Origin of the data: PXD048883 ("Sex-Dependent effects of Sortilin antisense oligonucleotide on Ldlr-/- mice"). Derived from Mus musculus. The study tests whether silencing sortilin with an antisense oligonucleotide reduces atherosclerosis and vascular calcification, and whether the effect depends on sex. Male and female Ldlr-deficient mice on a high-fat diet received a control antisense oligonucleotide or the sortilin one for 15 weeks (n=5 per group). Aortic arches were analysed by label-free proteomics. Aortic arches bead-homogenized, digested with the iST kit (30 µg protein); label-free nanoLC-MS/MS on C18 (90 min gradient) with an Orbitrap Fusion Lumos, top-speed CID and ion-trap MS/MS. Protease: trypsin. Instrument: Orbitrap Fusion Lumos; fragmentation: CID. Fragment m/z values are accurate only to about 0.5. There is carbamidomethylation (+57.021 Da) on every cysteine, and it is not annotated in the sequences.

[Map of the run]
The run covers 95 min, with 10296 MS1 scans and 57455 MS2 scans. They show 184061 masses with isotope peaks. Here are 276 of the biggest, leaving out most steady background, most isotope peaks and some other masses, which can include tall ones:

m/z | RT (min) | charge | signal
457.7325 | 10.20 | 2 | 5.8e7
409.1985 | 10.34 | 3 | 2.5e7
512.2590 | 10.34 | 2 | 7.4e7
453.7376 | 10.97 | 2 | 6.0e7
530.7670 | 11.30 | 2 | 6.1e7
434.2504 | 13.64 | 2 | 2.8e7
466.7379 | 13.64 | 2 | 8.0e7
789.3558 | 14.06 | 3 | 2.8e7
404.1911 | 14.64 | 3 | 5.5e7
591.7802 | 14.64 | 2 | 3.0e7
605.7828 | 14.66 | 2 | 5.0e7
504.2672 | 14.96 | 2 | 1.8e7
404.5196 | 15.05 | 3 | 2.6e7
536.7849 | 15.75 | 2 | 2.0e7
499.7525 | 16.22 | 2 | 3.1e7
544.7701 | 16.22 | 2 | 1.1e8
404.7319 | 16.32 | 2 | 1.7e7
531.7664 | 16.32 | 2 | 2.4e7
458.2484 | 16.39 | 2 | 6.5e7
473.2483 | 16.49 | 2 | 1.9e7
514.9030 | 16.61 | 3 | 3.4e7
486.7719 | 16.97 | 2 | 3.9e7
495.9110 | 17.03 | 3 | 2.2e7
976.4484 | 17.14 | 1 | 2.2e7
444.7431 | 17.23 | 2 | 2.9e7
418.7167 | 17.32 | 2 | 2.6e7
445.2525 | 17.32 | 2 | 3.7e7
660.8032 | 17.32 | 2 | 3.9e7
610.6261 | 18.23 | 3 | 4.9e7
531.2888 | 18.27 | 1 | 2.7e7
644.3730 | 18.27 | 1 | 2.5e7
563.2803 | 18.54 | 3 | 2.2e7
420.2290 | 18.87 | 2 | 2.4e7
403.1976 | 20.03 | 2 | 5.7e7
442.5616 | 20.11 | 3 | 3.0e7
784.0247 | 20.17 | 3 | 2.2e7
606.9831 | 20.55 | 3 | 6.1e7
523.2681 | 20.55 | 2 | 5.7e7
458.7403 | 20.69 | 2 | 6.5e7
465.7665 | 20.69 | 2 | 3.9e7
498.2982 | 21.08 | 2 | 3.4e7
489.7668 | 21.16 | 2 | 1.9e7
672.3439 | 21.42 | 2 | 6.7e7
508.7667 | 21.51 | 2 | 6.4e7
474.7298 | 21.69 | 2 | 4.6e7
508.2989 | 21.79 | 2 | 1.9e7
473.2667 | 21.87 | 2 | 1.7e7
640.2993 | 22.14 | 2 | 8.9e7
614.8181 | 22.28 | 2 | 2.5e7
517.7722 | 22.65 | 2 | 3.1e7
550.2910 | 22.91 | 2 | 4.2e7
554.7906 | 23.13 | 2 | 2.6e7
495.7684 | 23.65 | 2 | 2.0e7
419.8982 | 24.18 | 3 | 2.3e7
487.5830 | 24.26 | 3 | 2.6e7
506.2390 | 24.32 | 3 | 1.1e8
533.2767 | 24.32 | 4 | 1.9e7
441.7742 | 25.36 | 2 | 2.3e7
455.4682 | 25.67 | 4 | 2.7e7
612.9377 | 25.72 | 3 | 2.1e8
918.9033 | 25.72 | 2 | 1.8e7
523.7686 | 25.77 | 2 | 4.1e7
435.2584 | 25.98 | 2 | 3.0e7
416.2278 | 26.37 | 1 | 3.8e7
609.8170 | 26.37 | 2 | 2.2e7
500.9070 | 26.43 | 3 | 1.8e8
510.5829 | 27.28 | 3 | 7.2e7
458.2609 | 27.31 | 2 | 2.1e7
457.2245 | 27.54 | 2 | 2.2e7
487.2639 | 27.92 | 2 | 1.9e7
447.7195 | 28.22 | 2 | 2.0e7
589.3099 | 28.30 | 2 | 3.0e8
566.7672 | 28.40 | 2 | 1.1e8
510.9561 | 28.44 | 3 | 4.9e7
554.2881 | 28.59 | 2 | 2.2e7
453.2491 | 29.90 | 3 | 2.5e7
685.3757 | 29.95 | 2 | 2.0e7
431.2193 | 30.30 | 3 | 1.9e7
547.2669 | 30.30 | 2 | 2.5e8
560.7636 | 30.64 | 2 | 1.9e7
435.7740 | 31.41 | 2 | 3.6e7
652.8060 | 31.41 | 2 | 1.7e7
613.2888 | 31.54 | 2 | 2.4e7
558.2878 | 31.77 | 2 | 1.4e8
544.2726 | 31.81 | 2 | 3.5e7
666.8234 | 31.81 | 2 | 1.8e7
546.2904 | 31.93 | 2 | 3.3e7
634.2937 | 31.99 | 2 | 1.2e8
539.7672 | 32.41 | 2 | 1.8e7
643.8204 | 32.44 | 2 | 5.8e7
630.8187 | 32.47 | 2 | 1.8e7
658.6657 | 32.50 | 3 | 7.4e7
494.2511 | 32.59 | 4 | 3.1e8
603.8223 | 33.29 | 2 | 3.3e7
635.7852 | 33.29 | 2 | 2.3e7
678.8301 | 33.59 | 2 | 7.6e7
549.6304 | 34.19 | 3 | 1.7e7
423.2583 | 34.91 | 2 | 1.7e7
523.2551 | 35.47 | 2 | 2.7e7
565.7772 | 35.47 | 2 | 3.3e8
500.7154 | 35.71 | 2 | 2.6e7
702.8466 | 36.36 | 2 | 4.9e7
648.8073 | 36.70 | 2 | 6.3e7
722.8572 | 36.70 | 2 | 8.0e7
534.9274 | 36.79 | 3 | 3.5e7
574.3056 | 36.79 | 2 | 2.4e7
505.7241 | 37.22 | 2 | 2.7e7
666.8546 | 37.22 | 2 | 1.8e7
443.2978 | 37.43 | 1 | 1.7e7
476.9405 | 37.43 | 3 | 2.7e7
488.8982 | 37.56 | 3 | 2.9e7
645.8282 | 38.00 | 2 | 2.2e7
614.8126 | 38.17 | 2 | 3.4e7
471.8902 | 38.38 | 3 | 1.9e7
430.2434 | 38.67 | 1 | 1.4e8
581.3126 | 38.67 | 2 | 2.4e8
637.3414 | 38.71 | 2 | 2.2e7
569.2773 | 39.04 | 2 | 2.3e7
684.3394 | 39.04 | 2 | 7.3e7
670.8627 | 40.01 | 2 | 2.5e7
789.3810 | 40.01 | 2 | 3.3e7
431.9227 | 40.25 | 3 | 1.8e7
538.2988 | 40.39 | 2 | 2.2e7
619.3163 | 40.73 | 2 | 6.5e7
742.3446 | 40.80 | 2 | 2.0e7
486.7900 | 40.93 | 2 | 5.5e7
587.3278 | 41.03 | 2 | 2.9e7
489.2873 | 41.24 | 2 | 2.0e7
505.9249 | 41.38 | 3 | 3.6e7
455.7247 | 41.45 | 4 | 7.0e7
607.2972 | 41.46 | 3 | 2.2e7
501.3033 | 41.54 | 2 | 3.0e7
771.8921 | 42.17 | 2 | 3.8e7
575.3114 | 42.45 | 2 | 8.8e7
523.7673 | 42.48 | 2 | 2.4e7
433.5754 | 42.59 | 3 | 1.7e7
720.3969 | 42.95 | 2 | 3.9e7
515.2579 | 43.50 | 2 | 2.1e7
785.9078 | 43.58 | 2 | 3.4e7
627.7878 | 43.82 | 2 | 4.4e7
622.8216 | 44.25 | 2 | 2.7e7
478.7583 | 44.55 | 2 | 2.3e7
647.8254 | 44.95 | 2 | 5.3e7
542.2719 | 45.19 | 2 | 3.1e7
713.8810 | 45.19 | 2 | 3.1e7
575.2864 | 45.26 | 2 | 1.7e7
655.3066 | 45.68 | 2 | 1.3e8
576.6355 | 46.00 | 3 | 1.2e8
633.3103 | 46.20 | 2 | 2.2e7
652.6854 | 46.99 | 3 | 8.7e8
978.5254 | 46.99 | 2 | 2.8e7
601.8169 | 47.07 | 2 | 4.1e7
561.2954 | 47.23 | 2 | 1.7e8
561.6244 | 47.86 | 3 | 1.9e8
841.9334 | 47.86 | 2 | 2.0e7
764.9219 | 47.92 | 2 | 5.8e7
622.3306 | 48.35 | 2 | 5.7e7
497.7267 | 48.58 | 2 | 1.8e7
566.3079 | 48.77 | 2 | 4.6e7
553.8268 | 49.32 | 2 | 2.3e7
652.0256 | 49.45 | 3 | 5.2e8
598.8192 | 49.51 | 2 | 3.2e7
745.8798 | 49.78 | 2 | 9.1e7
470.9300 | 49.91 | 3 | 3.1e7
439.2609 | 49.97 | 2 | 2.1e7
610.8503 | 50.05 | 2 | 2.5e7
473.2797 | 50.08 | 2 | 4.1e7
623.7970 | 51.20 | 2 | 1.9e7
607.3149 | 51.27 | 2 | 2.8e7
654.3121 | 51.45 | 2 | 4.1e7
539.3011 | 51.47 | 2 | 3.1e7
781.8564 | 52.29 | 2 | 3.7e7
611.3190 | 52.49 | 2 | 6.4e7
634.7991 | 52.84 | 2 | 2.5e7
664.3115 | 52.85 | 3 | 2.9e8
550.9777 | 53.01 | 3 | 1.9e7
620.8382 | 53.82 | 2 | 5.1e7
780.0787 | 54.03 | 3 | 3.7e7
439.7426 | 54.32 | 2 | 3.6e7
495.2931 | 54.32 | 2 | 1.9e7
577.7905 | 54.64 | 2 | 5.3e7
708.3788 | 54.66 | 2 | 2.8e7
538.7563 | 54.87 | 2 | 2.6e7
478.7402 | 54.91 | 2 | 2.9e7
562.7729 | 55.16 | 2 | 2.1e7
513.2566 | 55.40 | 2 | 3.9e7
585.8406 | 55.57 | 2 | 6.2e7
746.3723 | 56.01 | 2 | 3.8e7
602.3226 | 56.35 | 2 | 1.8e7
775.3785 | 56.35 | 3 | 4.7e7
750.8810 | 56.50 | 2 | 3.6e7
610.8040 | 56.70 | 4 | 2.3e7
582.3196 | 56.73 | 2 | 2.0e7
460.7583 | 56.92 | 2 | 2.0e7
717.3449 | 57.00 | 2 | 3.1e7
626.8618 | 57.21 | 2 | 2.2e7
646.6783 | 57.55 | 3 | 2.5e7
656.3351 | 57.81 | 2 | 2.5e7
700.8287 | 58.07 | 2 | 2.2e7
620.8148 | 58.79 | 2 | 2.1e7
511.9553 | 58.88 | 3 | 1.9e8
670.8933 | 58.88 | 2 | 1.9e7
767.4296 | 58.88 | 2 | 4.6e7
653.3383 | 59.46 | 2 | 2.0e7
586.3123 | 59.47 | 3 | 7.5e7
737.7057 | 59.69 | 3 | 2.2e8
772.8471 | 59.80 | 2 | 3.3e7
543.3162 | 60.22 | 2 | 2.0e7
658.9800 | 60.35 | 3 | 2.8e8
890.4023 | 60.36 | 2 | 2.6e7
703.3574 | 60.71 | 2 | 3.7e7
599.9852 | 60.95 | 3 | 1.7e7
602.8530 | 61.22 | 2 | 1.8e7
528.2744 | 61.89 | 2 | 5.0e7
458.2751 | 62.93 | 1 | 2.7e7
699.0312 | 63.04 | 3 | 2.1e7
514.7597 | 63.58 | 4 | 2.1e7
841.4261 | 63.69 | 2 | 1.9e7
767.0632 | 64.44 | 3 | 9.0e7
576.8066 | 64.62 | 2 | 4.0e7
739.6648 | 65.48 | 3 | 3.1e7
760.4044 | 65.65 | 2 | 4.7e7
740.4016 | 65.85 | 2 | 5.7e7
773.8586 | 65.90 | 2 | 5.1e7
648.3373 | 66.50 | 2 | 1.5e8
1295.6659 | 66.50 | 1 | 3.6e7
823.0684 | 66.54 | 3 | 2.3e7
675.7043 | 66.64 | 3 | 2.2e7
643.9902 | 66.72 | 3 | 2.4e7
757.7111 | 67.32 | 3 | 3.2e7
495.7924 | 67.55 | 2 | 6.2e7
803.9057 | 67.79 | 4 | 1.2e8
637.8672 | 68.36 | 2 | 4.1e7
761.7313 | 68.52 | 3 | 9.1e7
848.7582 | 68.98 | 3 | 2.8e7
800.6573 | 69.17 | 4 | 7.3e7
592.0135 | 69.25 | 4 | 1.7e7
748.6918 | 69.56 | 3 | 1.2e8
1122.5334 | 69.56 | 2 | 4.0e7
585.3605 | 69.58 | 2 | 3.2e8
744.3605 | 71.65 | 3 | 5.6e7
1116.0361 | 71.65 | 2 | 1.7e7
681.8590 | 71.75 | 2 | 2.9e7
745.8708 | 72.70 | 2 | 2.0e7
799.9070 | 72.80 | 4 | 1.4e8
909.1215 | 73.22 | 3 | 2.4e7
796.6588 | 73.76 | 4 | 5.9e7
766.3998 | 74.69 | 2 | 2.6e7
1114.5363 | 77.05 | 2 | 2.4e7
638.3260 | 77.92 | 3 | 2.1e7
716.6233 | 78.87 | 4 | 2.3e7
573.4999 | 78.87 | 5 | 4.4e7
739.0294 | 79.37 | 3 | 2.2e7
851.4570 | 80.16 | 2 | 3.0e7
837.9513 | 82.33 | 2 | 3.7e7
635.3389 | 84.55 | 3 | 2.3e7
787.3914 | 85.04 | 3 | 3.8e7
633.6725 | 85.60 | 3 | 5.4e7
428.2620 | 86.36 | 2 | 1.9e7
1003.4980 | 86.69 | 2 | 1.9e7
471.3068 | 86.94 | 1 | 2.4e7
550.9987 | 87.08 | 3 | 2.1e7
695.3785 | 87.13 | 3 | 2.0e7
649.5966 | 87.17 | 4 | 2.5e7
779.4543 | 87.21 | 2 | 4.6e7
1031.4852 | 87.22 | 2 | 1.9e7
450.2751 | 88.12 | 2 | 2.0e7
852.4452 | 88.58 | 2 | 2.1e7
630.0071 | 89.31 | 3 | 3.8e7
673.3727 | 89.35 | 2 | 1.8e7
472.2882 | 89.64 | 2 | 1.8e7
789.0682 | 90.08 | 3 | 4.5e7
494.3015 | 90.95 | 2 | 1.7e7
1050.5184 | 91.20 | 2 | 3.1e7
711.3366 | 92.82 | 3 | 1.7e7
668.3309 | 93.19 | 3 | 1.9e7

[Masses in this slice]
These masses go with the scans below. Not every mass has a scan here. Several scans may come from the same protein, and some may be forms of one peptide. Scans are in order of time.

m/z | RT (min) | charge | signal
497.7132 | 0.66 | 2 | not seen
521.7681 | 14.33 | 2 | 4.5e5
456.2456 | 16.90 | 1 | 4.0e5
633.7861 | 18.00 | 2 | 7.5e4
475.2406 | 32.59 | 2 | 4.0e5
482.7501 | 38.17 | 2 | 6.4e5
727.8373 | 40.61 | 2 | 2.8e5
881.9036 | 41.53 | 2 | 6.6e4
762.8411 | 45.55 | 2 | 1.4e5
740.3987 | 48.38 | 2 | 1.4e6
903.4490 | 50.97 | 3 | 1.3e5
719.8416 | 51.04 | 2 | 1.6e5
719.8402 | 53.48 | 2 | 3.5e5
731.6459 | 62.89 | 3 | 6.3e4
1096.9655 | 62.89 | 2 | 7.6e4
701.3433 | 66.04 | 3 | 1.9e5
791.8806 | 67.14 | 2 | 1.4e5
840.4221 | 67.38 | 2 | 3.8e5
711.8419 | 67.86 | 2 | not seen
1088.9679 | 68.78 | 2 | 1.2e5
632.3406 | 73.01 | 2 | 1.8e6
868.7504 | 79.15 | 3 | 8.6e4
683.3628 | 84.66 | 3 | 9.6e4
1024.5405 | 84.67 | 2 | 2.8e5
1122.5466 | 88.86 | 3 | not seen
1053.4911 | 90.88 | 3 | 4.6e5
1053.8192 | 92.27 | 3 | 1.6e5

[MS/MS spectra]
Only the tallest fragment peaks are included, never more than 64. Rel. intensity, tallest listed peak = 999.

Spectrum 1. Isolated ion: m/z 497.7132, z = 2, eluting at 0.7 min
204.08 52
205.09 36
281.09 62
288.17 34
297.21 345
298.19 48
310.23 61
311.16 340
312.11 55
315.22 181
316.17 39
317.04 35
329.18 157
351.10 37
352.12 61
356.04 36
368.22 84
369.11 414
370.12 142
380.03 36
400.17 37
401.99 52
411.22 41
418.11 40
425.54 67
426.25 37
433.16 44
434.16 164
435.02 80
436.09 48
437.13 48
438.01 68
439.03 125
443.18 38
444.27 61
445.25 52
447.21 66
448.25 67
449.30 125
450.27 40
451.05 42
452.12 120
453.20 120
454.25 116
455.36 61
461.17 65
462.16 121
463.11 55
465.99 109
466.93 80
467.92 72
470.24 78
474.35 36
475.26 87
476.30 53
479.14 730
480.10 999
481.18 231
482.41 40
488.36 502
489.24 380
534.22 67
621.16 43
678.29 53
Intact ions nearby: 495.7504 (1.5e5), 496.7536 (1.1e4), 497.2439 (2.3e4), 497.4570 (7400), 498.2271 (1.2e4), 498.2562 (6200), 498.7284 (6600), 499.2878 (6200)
Assignments:
447.21 → y5
534.22 → y6
311.16 → y7^2+
678.29 → y8
368.22 → y9^2+
461.17 → b6
356.04 → b5-H2O
443.18 → b6-H2O
488.36 → p-H2O^2+
Putative peptide: SGDGGSSGSGAR
ID confidence: 0.99

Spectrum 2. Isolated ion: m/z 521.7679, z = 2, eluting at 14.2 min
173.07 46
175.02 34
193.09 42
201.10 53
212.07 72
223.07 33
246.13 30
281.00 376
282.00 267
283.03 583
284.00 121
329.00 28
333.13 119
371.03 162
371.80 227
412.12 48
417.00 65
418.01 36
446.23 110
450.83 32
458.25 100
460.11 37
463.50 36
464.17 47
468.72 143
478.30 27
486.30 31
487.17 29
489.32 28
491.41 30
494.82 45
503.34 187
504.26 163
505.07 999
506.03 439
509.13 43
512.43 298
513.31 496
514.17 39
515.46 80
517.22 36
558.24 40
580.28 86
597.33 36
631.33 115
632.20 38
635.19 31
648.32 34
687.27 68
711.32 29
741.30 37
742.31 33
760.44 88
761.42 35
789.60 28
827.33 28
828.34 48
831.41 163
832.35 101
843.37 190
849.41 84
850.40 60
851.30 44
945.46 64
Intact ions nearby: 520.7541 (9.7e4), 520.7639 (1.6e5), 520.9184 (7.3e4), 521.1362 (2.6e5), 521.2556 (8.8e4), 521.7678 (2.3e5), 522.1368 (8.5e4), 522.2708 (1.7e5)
Assignments:
175.02 → y1
246.13 → y2
333.13 → y3
446.23 → y4
517.22 → y5
631.33 → y6
760.44 → y7
831.41 → y8
945.46 → y9
212.07 → b2
283.03 → b3
412.12 → b4
597.33 → b6
371.80 → y7-H2O^2+
509.13 → b5-NH3
580.28 → b6-NH3
632.20 → y6 13C
761.42 → y7 13C
832.35 → y8 13C
Putative peptide: PNAENAISAR
ID confidence: 0.99

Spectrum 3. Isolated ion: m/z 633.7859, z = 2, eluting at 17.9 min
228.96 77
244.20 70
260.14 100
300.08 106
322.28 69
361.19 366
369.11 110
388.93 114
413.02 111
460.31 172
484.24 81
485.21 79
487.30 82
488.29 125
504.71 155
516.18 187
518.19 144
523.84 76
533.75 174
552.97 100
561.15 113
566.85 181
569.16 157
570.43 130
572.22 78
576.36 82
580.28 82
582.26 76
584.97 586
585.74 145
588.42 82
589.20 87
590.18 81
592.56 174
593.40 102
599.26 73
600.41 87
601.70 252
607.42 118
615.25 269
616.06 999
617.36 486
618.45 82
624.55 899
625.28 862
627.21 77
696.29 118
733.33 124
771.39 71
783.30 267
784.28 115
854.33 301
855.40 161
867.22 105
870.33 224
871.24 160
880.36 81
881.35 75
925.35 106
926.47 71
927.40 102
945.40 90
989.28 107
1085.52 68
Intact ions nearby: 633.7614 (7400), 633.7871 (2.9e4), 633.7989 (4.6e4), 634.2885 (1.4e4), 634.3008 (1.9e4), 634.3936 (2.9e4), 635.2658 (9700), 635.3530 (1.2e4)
Assignments:
322.28 → y2
696.29 → y6
783.30 → y7
854.33 → y8
300.08 → b3
413.02 → b4
484.24 → b5
945.40 → b10
927.40 → b10-H2O
624.55 → p-H2O^2+
784.28 → y7 13C
855.40 → y8 13C
Putative peptide: SPDIASASTDM[+15.9949]R
ID confidence: 0.99

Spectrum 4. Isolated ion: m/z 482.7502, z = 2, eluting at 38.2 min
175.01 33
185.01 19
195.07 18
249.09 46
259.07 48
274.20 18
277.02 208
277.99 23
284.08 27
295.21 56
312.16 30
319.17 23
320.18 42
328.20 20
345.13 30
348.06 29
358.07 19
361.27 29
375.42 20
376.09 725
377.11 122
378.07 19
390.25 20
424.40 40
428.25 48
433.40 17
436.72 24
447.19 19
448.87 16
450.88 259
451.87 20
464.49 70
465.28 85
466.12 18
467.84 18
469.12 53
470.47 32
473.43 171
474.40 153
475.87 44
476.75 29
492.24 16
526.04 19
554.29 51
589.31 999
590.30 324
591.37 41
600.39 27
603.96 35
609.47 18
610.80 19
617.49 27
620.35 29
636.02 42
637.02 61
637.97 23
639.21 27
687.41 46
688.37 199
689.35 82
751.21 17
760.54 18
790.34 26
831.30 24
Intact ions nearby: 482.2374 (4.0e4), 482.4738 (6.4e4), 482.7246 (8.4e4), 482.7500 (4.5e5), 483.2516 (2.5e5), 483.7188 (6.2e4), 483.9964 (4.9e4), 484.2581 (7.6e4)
Assignments:
175.01 → y1
274.20 → y2
345.13 → y3
589.31 → y5
295.21 → y5^2+
688.37 → y6
277.02 → b2
376.09 → b3
620.35 → b5
790.34 → b7
328.20 → y3-NH3
259.07 → b2-H2O
249.09 → a2
348.06 → a3
473.43 → p-H2O^2+
377.11 → b3 13C
590.30 → y5 13C
689.35 → y6 13C
Putative peptide: M[+15.9949]EVPFAVR
ID confidence: 0.99

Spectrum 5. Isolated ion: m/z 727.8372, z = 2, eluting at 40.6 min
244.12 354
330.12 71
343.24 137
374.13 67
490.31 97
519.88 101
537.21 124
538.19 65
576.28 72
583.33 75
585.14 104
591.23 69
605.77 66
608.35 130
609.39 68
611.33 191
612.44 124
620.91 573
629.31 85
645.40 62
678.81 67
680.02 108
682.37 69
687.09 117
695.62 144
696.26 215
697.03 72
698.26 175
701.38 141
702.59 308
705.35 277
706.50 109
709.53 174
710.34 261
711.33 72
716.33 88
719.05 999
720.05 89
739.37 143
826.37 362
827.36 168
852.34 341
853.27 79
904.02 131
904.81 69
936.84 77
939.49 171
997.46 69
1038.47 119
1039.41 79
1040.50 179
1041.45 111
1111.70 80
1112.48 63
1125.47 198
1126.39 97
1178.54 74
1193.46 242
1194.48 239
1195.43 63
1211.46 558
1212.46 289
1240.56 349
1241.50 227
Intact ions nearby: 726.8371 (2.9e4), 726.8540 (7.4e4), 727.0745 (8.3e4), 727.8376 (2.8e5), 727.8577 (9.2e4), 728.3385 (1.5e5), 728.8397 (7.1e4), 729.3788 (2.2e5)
Assignments:
244.12 → y2
343.24 → y3
490.31 → y4
591.23 → y5
705.35 → y6
852.34 → y7
1038.47 → y8
519.88 → y8^2+
1125.47 → y9
1240.56 → y10
620.91 → y10^2+
330.12 → b3
1211.46 → b10
585.14 → b5-H2O
1193.46 → b10-H2O
719.05 → p-H2O^2+
706.50 → y6 13C
853.27 → y7 13C
1039.41 → y8 13C
1126.39 → y9 13C
1212.46 → b10 13C
1241.50 → y10 13C
Putative peptide: TIDSWM[+15.9949]NTM[+15.9949]VPK
ID confidence: 0.99

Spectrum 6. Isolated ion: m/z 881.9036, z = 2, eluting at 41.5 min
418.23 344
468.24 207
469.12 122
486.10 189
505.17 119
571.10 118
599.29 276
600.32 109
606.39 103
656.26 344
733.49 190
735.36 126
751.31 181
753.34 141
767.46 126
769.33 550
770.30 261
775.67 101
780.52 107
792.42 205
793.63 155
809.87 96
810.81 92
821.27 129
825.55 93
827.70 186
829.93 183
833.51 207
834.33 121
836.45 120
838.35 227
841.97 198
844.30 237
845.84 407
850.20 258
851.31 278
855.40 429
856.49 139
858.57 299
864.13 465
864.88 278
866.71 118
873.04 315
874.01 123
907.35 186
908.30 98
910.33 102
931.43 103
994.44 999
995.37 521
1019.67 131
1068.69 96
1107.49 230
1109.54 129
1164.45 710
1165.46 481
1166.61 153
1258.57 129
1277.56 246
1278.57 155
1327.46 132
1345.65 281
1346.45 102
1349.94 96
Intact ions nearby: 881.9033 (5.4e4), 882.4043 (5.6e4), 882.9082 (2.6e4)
Assignments:
418.23 → y4
505.17 → y5
606.39 → y6
735.36 → y7
792.42 → y8
907.35 → y9
994.44 → y10
1107.49 → y11
1164.45 → y12
1277.56 → y13
486.10 → b5
599.29 → b6
656.26 → b7
769.33 → b8
1258.57 → b13
1345.65 → b14
468.24 → b5-H2O
751.31 → b8-H2O
838.35 → b9-H2O
1327.46 → b14-H2O
873.04 → p-H2O^2+
600.32 → b6 13C
770.30 → b8 13C
908.30 → y9 13C
995.37 → y10 13C
1165.46 → y12 13C
1278.57 → y13 13C
Putative peptide: DPDSALGISDGETSPSSK
ID confidence: 0.99

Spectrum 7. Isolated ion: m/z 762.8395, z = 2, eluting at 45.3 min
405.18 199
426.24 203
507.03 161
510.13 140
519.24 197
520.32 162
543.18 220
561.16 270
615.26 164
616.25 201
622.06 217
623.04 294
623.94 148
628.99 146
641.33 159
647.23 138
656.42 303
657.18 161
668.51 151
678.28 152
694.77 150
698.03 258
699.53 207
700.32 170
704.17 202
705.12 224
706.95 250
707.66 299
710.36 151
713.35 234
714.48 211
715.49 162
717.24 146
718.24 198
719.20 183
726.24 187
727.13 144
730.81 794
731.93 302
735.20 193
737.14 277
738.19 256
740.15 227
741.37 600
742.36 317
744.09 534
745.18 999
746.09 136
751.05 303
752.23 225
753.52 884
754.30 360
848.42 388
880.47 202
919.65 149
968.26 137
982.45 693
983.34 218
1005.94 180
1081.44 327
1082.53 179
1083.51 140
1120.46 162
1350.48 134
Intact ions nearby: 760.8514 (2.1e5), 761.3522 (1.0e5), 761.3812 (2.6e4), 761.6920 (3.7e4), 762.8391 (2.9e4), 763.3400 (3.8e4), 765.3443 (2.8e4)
Assignments:
405.18 → y3
982.45 → y8
1081.44 → y9
641.33 → y11^2+
543.18 → b5
1120.46 → b10
1350.48 → b12
426.24 → b4-H2O
753.52 → p-H2O^2+
983.34 → y8 13C
1082.53 → y9 13C
Putative peptide: DQSLVEDM[+15.9949]DAMVR
ID confidence: 0.95

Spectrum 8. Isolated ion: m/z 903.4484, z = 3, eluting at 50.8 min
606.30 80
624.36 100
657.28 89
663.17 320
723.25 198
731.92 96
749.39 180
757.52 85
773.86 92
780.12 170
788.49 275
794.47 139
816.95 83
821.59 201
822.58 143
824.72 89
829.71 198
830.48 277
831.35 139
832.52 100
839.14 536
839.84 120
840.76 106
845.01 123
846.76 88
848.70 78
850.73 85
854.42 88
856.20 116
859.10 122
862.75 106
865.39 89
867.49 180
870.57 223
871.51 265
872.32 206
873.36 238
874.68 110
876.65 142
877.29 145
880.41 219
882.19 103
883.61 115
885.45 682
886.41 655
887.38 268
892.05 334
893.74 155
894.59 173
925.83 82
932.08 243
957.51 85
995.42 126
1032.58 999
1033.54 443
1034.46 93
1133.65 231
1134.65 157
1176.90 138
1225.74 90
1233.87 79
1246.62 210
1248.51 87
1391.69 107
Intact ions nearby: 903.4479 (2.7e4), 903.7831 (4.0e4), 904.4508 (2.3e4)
Assignments:
749.39 → y7
1032.58 → y10
1133.65 → y11
1246.62 → y12
824.72 → y16^2+
957.51 → y18^2+
1176.90 → y22^2+
1233.87 → y23^2+
731.92 → b13^2+
788.49 → b14^2+
839.14 → b15^2+
1033.54 → y10 13C
1134.65 → y11 13C
Putative peptide: QNNPVQNEHSSQVLTPADGPSFTLK
ID confidence: 0.90

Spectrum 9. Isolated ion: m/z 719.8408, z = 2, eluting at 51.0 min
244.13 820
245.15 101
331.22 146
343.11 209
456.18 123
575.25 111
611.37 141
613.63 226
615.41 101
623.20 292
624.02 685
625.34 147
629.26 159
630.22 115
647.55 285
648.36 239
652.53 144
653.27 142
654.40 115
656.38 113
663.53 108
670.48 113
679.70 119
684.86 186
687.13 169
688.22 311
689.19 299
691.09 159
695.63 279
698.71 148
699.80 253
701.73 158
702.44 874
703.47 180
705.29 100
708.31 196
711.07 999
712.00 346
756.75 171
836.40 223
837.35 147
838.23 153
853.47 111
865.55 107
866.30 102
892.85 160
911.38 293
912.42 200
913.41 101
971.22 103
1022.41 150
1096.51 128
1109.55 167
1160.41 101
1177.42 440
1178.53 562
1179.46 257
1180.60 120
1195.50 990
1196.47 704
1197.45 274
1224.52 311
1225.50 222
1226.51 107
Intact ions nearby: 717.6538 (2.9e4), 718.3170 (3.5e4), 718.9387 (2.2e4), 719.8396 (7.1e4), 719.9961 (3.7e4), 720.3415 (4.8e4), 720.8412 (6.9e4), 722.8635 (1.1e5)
Relative to scan 5, the neutral mass is about 15.99 Da lighter. The peaks in common include scan 5's y2 and y3. Shifted by that mass: that scan's b10 to 1195.50, y5 to 575.25, y7 to 836.40, y8 to 1022.41, y9 to 1109.55.
Assignments:
244.13 → y2
343.11 → y3
575.25 → y5
836.40 → y7
1022.41 → y8
1109.55 → y9
1224.52 → y10
1096.51 → b9
1195.50 → b10
456.18 → y4-H2O
1177.42 → b10-H2O
711.07 → p-H2O^2+
837.35 → y7 13C
1196.47 → b10 13C
1225.50 → y10 13C
Putative peptide: TIDSWM[+15.9949]NTMVPK
ID confidence: 0.95

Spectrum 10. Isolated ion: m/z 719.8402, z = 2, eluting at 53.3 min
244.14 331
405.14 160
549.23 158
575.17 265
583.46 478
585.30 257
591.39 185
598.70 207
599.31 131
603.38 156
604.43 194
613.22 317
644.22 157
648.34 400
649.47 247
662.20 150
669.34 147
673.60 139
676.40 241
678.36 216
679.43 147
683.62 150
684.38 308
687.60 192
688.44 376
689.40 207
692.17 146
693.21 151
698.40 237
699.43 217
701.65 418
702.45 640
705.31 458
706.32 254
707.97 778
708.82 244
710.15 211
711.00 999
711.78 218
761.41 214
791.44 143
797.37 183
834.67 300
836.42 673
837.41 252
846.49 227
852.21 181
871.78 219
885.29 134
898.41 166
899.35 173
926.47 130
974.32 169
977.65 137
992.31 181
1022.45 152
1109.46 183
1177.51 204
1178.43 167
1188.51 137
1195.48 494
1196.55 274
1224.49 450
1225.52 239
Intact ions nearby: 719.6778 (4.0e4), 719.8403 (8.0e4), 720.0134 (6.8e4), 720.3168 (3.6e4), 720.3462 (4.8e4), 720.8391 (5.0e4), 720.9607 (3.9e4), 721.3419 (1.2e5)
Same precursor as scan 9, but 2 min later. A modification may sit on another residue here, which would move the fragments between the two sites. Shared peaks include that scan's b10, y2, y7, y8, y9 and y10.
Assignments:
244.14 → y2
591.39 → y5
705.31 → y6
836.42 → y7
1022.45 → y8
1109.46 → y9
1224.49 → y10
613.22 → y10^2+
669.34 → y11^2+
603.38 → b5
1195.48 → b10
585.30 → b5-H2O
1177.51 → b10-H2O
575.17 → a5
711.00 → p-H2O^2+
706.32 → y6 13C
837.41 → y7 13C
1196.55 → b10 13C
1225.52 → y10 13C
Putative peptide: TIDSWMNTM[+15.9949]VPK
ID confidence: 0.90
Also possible: TIDSWM[+15.9949]NTMVPK, 0.05
Localization is not certain.

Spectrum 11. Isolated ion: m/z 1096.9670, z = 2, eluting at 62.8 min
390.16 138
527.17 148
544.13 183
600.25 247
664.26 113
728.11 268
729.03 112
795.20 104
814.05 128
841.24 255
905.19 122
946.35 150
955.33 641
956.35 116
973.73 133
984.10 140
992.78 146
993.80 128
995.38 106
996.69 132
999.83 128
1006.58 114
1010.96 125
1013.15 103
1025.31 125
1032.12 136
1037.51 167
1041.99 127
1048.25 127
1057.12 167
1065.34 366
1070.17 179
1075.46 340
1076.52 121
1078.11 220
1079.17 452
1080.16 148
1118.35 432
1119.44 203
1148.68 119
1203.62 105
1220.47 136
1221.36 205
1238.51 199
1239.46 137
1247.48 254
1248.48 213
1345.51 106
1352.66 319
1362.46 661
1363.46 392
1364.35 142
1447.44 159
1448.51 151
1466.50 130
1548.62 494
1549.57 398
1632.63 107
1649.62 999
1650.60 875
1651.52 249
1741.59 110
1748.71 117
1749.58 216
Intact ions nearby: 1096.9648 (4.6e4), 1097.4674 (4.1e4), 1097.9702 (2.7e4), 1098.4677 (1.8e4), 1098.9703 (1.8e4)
Assignments:
600.25 → y4
728.11 → y5
841.24 → y6
955.33 → y7
1118.35 → y8
1247.48 → y9
1362.46 → y10
1548.62 → y11
1649.62 → y12
1748.71 → y13
996.69 → y16^2+
544.13 → b6
946.35 → b9
1075.46 → b10
1238.51 → b11
1352.66 → b12
1345.51 → y10-NH3
1632.63 → y12-NH3
527.17 → b6-NH3
1220.47 → b11-H2O
1221.36 → b11-NH3
1447.44 → b13-H2O
729.03 → y5 13C
956.35 → y7 13C
1076.52 → b10 13C
1119.44 → y8 13C
1239.46 → b11 13C
1248.48 → y9 13C
1363.46 → y10 13C
1549.57 → y11 13C
1650.60 → y12 13C
Putative peptide: NSDGAVTWDEYNIQM[+15.9949]YDR
ID confidence: 0.99

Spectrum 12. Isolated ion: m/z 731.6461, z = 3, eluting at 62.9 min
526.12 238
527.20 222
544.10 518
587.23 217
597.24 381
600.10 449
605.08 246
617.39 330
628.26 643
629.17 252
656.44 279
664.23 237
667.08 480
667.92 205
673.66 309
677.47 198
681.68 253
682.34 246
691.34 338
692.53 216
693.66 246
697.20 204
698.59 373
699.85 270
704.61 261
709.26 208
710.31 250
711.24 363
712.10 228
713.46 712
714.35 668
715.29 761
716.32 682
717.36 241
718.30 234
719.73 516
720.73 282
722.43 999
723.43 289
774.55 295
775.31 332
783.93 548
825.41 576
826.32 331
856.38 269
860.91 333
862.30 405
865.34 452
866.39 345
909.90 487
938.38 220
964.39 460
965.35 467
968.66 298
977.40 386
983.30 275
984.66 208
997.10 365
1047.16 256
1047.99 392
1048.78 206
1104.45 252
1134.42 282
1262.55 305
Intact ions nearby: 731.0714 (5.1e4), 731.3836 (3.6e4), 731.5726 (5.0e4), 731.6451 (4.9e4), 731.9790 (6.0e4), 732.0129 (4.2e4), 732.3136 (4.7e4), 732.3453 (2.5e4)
Assignments:
600.10 → y4
681.68 → y10^2+
775.31 → y11^2+
825.41 → y12^2+
544.10 → b6
710.31 → y5-H2O
938.38 → y7-NH3
Putative peptide: NSDGAVTWDEYNIQM[+15.9949]YDR
ID confidence: 0.60

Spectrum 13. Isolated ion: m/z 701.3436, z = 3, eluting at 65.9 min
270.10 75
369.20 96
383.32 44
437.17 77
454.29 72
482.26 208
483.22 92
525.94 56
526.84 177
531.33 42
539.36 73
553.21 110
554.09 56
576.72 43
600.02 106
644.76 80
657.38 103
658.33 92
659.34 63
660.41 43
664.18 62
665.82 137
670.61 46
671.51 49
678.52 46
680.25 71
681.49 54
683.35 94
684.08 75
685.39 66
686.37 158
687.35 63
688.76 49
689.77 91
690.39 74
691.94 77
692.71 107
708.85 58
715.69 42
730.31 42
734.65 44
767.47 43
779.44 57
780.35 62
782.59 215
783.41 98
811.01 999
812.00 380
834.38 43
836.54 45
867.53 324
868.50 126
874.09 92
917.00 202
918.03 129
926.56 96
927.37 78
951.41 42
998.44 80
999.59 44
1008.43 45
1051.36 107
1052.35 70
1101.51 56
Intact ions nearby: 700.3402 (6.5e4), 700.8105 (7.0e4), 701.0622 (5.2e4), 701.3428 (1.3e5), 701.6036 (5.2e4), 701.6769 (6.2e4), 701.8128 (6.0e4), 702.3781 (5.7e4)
Assignments:
708.85 → y12^2+
782.59 → y13^2+
811.01 → y14^2+
867.53 → y15^2+
917.00 → y16^2+
644.76 → y17^3+
270.10 → b3
369.20 → b4
482.26 → b5
539.36 → b6
686.37 → b7
454.29 → a5
483.22 → b5 13C
687.35 → b7 13C
Putative peptide: GLVVLGFPCNQFGHQEN[+0.9840]GK
ID confidence: 0.55
Also possible: GLVVLGFPCN[+0.9840]QFGHQENGK, 0.15; GLVVLGFPCNQ[+0.9840]FGHQENGK, 0.10; GLVVLGFPCNQFGHQ[+0.9840]ENGK, 0.05
Localization is not certain.

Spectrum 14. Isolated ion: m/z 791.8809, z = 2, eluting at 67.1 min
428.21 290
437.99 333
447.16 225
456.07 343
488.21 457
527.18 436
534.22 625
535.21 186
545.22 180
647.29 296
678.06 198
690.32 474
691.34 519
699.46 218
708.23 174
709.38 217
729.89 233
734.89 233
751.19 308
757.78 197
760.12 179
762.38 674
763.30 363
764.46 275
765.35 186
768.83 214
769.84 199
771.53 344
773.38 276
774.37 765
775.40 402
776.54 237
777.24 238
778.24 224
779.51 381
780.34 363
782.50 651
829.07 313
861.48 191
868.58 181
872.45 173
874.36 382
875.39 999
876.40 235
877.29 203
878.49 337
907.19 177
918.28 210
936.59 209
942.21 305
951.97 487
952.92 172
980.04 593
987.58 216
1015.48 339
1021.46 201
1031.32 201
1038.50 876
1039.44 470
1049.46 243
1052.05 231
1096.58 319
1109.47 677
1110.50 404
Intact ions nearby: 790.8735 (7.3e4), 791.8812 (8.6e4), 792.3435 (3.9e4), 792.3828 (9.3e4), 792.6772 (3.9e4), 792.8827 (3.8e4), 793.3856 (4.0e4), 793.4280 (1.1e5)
Assignments:
447.16 → y4
534.22 → y5
647.29 → y6
762.38 → y7
875.39 → y8
1038.50 → y9
1109.47 → y10
545.22 → b5
708.23 → b6
1049.46 → b9
527.18 → b5-H2O
918.28 → b8-H2O
1021.46 → y9-NH3 or a9
535.21 → y5 13C
763.30 → y7 13C
876.40 → y8 13C
1039.44 → y9 13C
1110.50 → y10 13C
Putative peptide: ETGWAYLDLSTNGR
ID confidence: 0.99

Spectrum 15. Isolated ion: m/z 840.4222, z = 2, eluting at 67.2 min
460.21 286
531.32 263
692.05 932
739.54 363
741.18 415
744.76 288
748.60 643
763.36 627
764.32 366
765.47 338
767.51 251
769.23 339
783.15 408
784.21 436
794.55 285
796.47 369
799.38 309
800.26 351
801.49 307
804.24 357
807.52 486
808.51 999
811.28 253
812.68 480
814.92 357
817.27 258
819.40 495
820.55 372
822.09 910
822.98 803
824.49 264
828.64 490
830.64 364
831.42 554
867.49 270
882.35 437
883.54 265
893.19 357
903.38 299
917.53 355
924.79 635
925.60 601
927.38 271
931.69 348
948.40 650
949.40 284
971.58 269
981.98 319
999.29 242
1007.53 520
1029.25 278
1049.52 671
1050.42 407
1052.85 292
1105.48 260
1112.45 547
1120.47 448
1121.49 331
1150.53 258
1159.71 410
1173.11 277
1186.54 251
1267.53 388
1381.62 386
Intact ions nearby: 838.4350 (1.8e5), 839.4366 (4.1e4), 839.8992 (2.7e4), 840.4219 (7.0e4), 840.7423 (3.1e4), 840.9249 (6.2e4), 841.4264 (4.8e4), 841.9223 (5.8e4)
Assignments: no assignments
Putative peptide: unknown

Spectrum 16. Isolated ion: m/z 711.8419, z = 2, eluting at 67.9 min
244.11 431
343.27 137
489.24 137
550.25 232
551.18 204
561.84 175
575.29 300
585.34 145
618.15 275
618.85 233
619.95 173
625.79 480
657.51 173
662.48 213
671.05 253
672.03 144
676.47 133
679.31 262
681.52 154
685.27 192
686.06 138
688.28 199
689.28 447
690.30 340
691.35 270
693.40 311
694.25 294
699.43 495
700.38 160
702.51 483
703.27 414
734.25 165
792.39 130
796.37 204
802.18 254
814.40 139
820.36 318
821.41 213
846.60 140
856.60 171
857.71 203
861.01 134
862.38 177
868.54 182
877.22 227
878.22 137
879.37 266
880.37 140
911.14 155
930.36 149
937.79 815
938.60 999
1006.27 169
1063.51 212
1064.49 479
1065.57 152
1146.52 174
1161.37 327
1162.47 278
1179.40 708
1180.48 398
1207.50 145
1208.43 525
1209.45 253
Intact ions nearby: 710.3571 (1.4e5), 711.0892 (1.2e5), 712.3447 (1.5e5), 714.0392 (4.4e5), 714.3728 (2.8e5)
Relative to scan 10, the neutral mass is about 16.00 Da lighter. Shared peaks include that scan's y2. Shifted by that mass: scan 10's b10 to 1179.40, y5 to 575.29, y6 to 689.28, y7 to 820.36, y10 to 1208.43.
Assignments:
244.11 → y2
343.27 → y3
575.29 → y5
689.28 → y6
820.36 → y7
1208.43 → y10
734.25 → b6
1179.40 → b10
702.51 → p-H2O^2+
821.41 → y7 13C
1180.48 → b10 13C
1209.45 → y10 13C
Putative peptide: TIDSWMNTMVPK
ID confidence: 0.99

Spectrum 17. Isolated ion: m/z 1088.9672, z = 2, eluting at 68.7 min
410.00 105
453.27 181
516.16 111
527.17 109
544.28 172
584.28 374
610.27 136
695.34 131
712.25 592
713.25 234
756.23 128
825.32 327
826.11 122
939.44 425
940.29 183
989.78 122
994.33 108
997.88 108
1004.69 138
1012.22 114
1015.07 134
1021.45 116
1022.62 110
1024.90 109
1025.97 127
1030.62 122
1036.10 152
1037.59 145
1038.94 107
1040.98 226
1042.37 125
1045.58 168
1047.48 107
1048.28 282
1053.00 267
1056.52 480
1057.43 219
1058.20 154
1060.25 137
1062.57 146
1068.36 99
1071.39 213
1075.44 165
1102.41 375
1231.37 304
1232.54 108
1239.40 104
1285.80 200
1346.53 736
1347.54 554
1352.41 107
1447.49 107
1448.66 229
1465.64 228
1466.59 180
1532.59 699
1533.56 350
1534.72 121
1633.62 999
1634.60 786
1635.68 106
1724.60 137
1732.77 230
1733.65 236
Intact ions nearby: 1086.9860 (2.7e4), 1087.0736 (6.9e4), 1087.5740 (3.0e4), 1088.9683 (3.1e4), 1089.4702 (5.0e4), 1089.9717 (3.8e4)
Compared with scan 11, the neutral mass is about 16.00 Da lighter. Shared peaks include scan 11's b6, b10 and b12. Moved by the same mass: that scan's y4 to 584.28, y5 to 712.25, y6 to 825.32, y7 to 939.44, y8 to 1102.41.
Assignments:
453.27 → y3
584.28 → y4
712.25 → y5
825.32 → y6
939.44 → y7
1102.41 → y8
1231.37 → y9
1346.53 → y10
1532.59 → y11
1633.62 → y12
1732.77 → y13
544.28 → b6
1075.44 → b10
1352.41 → b12
1465.64 → b13
1724.60 → b15
527.17 → b6-NH3
1447.49 → b13-H2O
516.16 → a6
713.25 → y5 13C
940.29 → y7 13C
1232.54 → y9 13C
1347.54 → y10 13C
1466.59 → b13 13C
1533.56 → y11 13C
1634.60 → y12 13C
1733.65 → y13 13C
Putative peptide: NSDGAVTWDEYNIQMYDR
ID confidence: 0.99

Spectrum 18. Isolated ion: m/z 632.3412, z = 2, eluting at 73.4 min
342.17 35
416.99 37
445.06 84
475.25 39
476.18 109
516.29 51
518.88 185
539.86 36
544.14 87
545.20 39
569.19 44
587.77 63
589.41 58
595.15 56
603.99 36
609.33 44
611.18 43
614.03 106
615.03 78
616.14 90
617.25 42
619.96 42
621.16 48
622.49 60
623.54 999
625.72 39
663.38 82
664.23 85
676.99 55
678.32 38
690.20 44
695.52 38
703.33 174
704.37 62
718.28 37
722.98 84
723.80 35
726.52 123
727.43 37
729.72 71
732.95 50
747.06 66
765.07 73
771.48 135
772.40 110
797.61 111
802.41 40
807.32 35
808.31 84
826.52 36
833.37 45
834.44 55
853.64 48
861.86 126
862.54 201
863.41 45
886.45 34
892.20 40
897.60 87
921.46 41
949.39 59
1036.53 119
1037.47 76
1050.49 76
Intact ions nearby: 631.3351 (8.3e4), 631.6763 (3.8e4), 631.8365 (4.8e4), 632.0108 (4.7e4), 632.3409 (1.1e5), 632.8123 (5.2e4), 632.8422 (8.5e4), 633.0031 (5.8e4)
Assignments:
476.18 → y4
589.41 → y5
703.33 → y6
802.41 → y7
949.39 → y8
445.06 → b3-NH3
544.14 → b4-NH3
771.48 → b6-NH3
623.54 → p-H2O^2+
545.20 → b4-NH3 13C
704.37 → y6 13C
Putative peptide: QWFVNITDIK
ID confidence: 0.75

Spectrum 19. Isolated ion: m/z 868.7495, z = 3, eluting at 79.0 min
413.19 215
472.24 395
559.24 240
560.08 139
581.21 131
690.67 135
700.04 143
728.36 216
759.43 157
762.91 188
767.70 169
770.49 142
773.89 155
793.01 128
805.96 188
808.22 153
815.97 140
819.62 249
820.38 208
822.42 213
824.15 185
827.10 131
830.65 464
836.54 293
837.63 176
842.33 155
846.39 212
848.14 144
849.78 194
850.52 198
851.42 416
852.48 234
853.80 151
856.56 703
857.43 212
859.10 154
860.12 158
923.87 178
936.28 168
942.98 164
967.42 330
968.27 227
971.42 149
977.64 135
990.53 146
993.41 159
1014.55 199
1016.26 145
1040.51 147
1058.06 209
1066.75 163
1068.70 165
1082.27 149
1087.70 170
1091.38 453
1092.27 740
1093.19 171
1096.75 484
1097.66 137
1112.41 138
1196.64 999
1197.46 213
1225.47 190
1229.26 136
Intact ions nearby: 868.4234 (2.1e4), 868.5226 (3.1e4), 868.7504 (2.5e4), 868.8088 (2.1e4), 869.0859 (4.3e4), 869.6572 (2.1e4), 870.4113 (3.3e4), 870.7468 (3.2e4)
Assignments:
472.24 → y4
559.24 → y5
820.38 → y8
967.42 → y9
1096.75 → y22^2+
413.19 → b4
581.21 → b6
1040.51 → b10
1225.47 → b13
762.91 → b16^2+
819.62 → b17^2+
1014.55 → b21-H2O^2+
1058.06 → b22-H2O^2+
968.27 → y9 13C
Putative peptide: EGLLPASDQEAGGPSDIFSSSSPLDK
ID confidence: 0.90

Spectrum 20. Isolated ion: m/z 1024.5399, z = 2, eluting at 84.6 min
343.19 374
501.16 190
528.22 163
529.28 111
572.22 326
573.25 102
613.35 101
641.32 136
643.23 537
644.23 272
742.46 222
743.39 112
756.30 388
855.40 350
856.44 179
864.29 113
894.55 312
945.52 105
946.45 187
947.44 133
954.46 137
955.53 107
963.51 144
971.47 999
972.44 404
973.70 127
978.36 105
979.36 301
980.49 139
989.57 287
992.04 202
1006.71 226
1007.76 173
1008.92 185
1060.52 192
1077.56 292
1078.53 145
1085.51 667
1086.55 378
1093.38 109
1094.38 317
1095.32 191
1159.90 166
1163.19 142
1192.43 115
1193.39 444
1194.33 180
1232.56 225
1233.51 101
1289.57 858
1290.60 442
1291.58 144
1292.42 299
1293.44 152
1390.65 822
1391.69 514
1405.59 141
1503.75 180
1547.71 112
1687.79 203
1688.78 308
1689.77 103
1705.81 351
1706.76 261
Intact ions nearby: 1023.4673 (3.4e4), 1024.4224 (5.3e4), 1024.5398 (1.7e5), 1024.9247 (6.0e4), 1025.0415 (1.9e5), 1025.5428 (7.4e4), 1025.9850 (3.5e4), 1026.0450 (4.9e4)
Assignments:
343.19 → y3
529.28 → y5
971.47 → y9
1085.51 → y10
1232.56 → y11
1289.57 → y12
1390.65 → y13
1503.75 → y14
894.55 → y17^2+
963.51 → b9
1077.56 → b10
1705.81 → b16
954.46 → y9-NH3
528.22 → b5-NH3
641.32 → b6-NH3
742.46 → b7-NH3
945.52 → b9-H2O
946.45 → b9-NH3
1060.52 → b10-NH3
1687.79 → b16-H2O
1688.78 → b16-NH3
743.39 → b7-NH3 13C
947.44 → b9-NH3 13C
955.53 → y9-NH3 13C
972.44 → y9 13C
1078.53 → b10 13C
1086.55 → y10 13C
1233.51 → y11 13C
1290.60 → y12 13C
1391.69 → y13 13C
1689.77 → b16-NH3 13C
1706.76 → b16 13C
Putative peptide: FLLGNLTGFNPETDSVPVK
ID confidence: 0.99

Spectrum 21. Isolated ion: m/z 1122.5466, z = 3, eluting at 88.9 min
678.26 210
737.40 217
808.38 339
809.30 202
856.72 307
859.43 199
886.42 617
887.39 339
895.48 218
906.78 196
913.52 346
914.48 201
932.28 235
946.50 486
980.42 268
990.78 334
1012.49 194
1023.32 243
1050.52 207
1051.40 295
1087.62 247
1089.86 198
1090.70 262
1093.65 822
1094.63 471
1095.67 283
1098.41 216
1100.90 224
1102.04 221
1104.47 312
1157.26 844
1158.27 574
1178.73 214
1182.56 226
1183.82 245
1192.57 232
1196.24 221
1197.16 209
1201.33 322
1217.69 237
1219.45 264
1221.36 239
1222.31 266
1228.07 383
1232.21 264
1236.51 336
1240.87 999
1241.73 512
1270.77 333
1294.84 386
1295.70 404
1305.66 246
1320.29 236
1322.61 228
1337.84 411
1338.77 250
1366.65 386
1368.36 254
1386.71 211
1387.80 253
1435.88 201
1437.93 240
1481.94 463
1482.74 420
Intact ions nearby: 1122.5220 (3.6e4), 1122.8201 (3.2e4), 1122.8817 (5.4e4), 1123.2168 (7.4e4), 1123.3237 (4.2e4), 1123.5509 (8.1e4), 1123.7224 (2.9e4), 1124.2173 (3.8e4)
Assignments:
859.43 → y7
946.50 → y8
1093.65 → y9
1192.57 → y10
1437.93 → y13
990.78 → y19^2+
1240.87 → y24^2+
1435.88 → y27^2+
886.42 → b8
1182.56 → b11
1386.71 → b13
1087.62 → b22^2+
1368.36 → b27^2+
1481.94 → b29^2+
887.39 → b8 13C
1094.63 → y9 13C
Putative peptide: GLEPVDFQPQAGFAADGVESGTVFSDINLQEK
ID confidence: 0.90

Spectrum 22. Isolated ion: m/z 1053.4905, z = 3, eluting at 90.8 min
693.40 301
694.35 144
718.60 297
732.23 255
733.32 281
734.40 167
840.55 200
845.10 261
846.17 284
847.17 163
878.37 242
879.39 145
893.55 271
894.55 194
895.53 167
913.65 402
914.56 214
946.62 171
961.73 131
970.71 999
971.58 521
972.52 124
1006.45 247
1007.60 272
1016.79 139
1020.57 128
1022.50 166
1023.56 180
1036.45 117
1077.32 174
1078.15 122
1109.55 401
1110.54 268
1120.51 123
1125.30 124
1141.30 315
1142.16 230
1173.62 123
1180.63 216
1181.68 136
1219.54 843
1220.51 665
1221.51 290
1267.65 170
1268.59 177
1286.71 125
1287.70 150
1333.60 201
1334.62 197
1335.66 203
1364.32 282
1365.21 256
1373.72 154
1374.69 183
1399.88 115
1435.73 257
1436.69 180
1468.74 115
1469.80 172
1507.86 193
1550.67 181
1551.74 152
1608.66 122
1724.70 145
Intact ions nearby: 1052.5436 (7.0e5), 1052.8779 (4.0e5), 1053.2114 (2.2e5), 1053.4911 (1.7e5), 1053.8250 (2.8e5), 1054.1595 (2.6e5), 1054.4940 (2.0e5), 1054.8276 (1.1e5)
Assignments:
693.40 → y5
893.55 → y7
1022.50 → y8
1109.55 → y9
1180.63 → y10
1267.65 → y11
1435.73 → y13
718.60 → y13^2+
1550.67 → y14
913.65 → y16^2+
970.71 → y17^2+
1077.32 → y19^2+
1141.30 → y20^2+
878.37 → b7
1006.45 → b8
1120.51 → b9
1219.54 → b10
1333.60 → b11
1608.66 → b13
946.62 → b16^2+
1364.32 → b24^2+
694.35 → y5 13C
879.39 → b7 13C
894.55 → y7 13C
1110.54 → y9 13C
1181.68 → y10 13C
1220.51 → b10 13C
1334.62 → b11 13C
1436.69 → y13 13C
1551.74 → y14 13C
Putative peptide: DVFQCEVQNVNFQDPASASESINFWVK
ID confidence: 0.99

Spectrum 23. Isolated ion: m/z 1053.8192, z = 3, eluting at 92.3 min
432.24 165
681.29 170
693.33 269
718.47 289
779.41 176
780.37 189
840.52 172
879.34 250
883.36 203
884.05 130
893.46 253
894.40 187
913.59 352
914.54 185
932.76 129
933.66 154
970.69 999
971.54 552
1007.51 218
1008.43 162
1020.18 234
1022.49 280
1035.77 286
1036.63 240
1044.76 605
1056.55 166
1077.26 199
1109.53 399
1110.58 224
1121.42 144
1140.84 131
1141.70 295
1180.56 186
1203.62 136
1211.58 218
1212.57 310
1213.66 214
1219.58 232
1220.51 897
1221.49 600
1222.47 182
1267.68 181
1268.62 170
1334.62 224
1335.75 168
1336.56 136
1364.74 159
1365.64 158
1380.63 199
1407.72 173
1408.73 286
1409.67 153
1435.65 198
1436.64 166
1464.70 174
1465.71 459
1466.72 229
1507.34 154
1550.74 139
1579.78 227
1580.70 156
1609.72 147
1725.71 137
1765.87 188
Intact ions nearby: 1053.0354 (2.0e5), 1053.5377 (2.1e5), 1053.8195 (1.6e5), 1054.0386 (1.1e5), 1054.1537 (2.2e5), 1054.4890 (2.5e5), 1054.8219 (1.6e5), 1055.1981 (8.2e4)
Compared with scan 22, the neutral mass is about 0.99 Da heavier. The peaks in common include that scan's y10, y11, y13, y13^2+, y14, y16^2+, y17^2+ and y19^2+.
Assignments:
432.24 → y3
693.33 → y5
893.46 → y7
1022.49 → y8
1109.53 → y9
1180.56 → y10
1267.68 → y11
1435.65 → y13
718.47 → y13^2+
1550.74 → y14
913.59 → y16^2+
970.69 → y17^2+
1020.18 → y18^2+
1077.26 → y19^2+
780.37 → b6
879.34 → b7
1007.51 → b8
1121.42 → b9
1220.51 → b10
1334.62 → b11
1609.72 → b13
1364.74 → b24^2+
1507.34 → b26^2+
894.40 → y7 13C
1008.43 → b8 13C
1110.58 → y9 13C
1221.49 → b10 13C
1268.62 → y11 13C
1335.75 → b11 13C
1436.64 → y13 13C
Putative peptide: DVFQ[+0.9840]CEVQNVNFQDPASASESINFWVK
ID confidence: 0.65
Also possible: DVFQCEVQ[+0.9840]NVNFQDPASASESINFWVK, 0.15; DVFQCEVQN[+0.9840]VNFQDPASASESINFWVK, 0.10
Localization is not certain.

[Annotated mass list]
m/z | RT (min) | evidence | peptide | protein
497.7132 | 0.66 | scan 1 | SGDGGSSGSGAR | Cdv3
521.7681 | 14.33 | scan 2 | PNAENAISAR | Plbd2
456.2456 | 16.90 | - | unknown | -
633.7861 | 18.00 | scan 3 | SPDIASASTDM[+15.9949]R | Cobll1
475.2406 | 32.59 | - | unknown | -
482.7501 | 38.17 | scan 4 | M[+15.9949]EVPFAVR | Serpine2
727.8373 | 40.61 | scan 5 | TIDSWM[+15.9949]NTM[+15.9949]VPK | Serpine2
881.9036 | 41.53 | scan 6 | DPDSALGISDGETSPSSK | Cobll1
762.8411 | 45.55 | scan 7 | DQSLVEDM[+15.9949]DAMVR | Plbd2
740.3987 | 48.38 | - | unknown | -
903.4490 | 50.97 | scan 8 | QNNPVQNEHSSQVLTPADGPSFTLK | Cobll1
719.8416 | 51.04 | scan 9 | TIDSWM[+15.9949]NTMVPK | Serpine2
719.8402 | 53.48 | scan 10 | TIDSWMNTM[+15.9949]VPK (site uncertain) | Serpine2
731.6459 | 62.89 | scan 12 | NSDGAVTWDEYNIQM[+15.9949]YDR (uncertain) | Rcn2, if the peptide is right
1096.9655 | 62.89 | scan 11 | NSDGAVTWDEYNIQM[+15.9949]YDR | Rcn2
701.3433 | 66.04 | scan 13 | GLVVLGFPCNQFGHQEN[+0.9840]GK (site uncertain) | Gpx1
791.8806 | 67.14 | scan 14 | ETGWAYLDLSTNGR | Plbd2
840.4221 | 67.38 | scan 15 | unknown | -
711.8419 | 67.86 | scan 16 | TIDSWMNTMVPK | Serpine2
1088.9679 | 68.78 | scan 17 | NSDGAVTWDEYNIQMYDR | Rcn2
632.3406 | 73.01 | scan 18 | QWFVNITDIK (uncertain) | Iars2, if the peptide is right
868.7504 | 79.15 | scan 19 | EGLLPASDQEAGGPSDIFSSSSPLDK | Washc2
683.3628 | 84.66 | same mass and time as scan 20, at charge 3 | FLLGNLTGFNPETDSVPVK | Iars2
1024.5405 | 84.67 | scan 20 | FLLGNLTGFNPETDSVPVK | Iars2
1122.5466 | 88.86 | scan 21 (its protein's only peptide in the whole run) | GLEPVDFQPQAGFAADGVESGTVFSDINLQEK | Czib (rests on one peptide)
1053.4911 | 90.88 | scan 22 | DVFQCEVQNVNFQDPASASESINFWVK | Serpine2
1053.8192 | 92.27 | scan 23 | DVFQ[+0.9840]CEVQNVNFQDPASASESINFWVK (site uncertain) | Serpine2

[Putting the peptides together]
- Scans 2, 7 and 14: 3 peptides of Putative phospholipase B-like 2 (Plbd2, Q3TCN2). These scans cover residues 100-113, 470-482 and 504-513 of its 594 residues.
- Scans 3, 6 and 8: 3 peptides of Cordon-bleu protein-like 1 (Cobll1, Q3UMF0). These scans cover residues 521-532, 538-555 and 1187-1211 of its 1273 residues.
- Scans 4, 5, 9, 10, 16, 22 and 23: 3 peptides of Glia-derived nexin (Serpine2, Q07235). These scans cover residues 122-129, 132-158 and 276-287 of its 397 residues.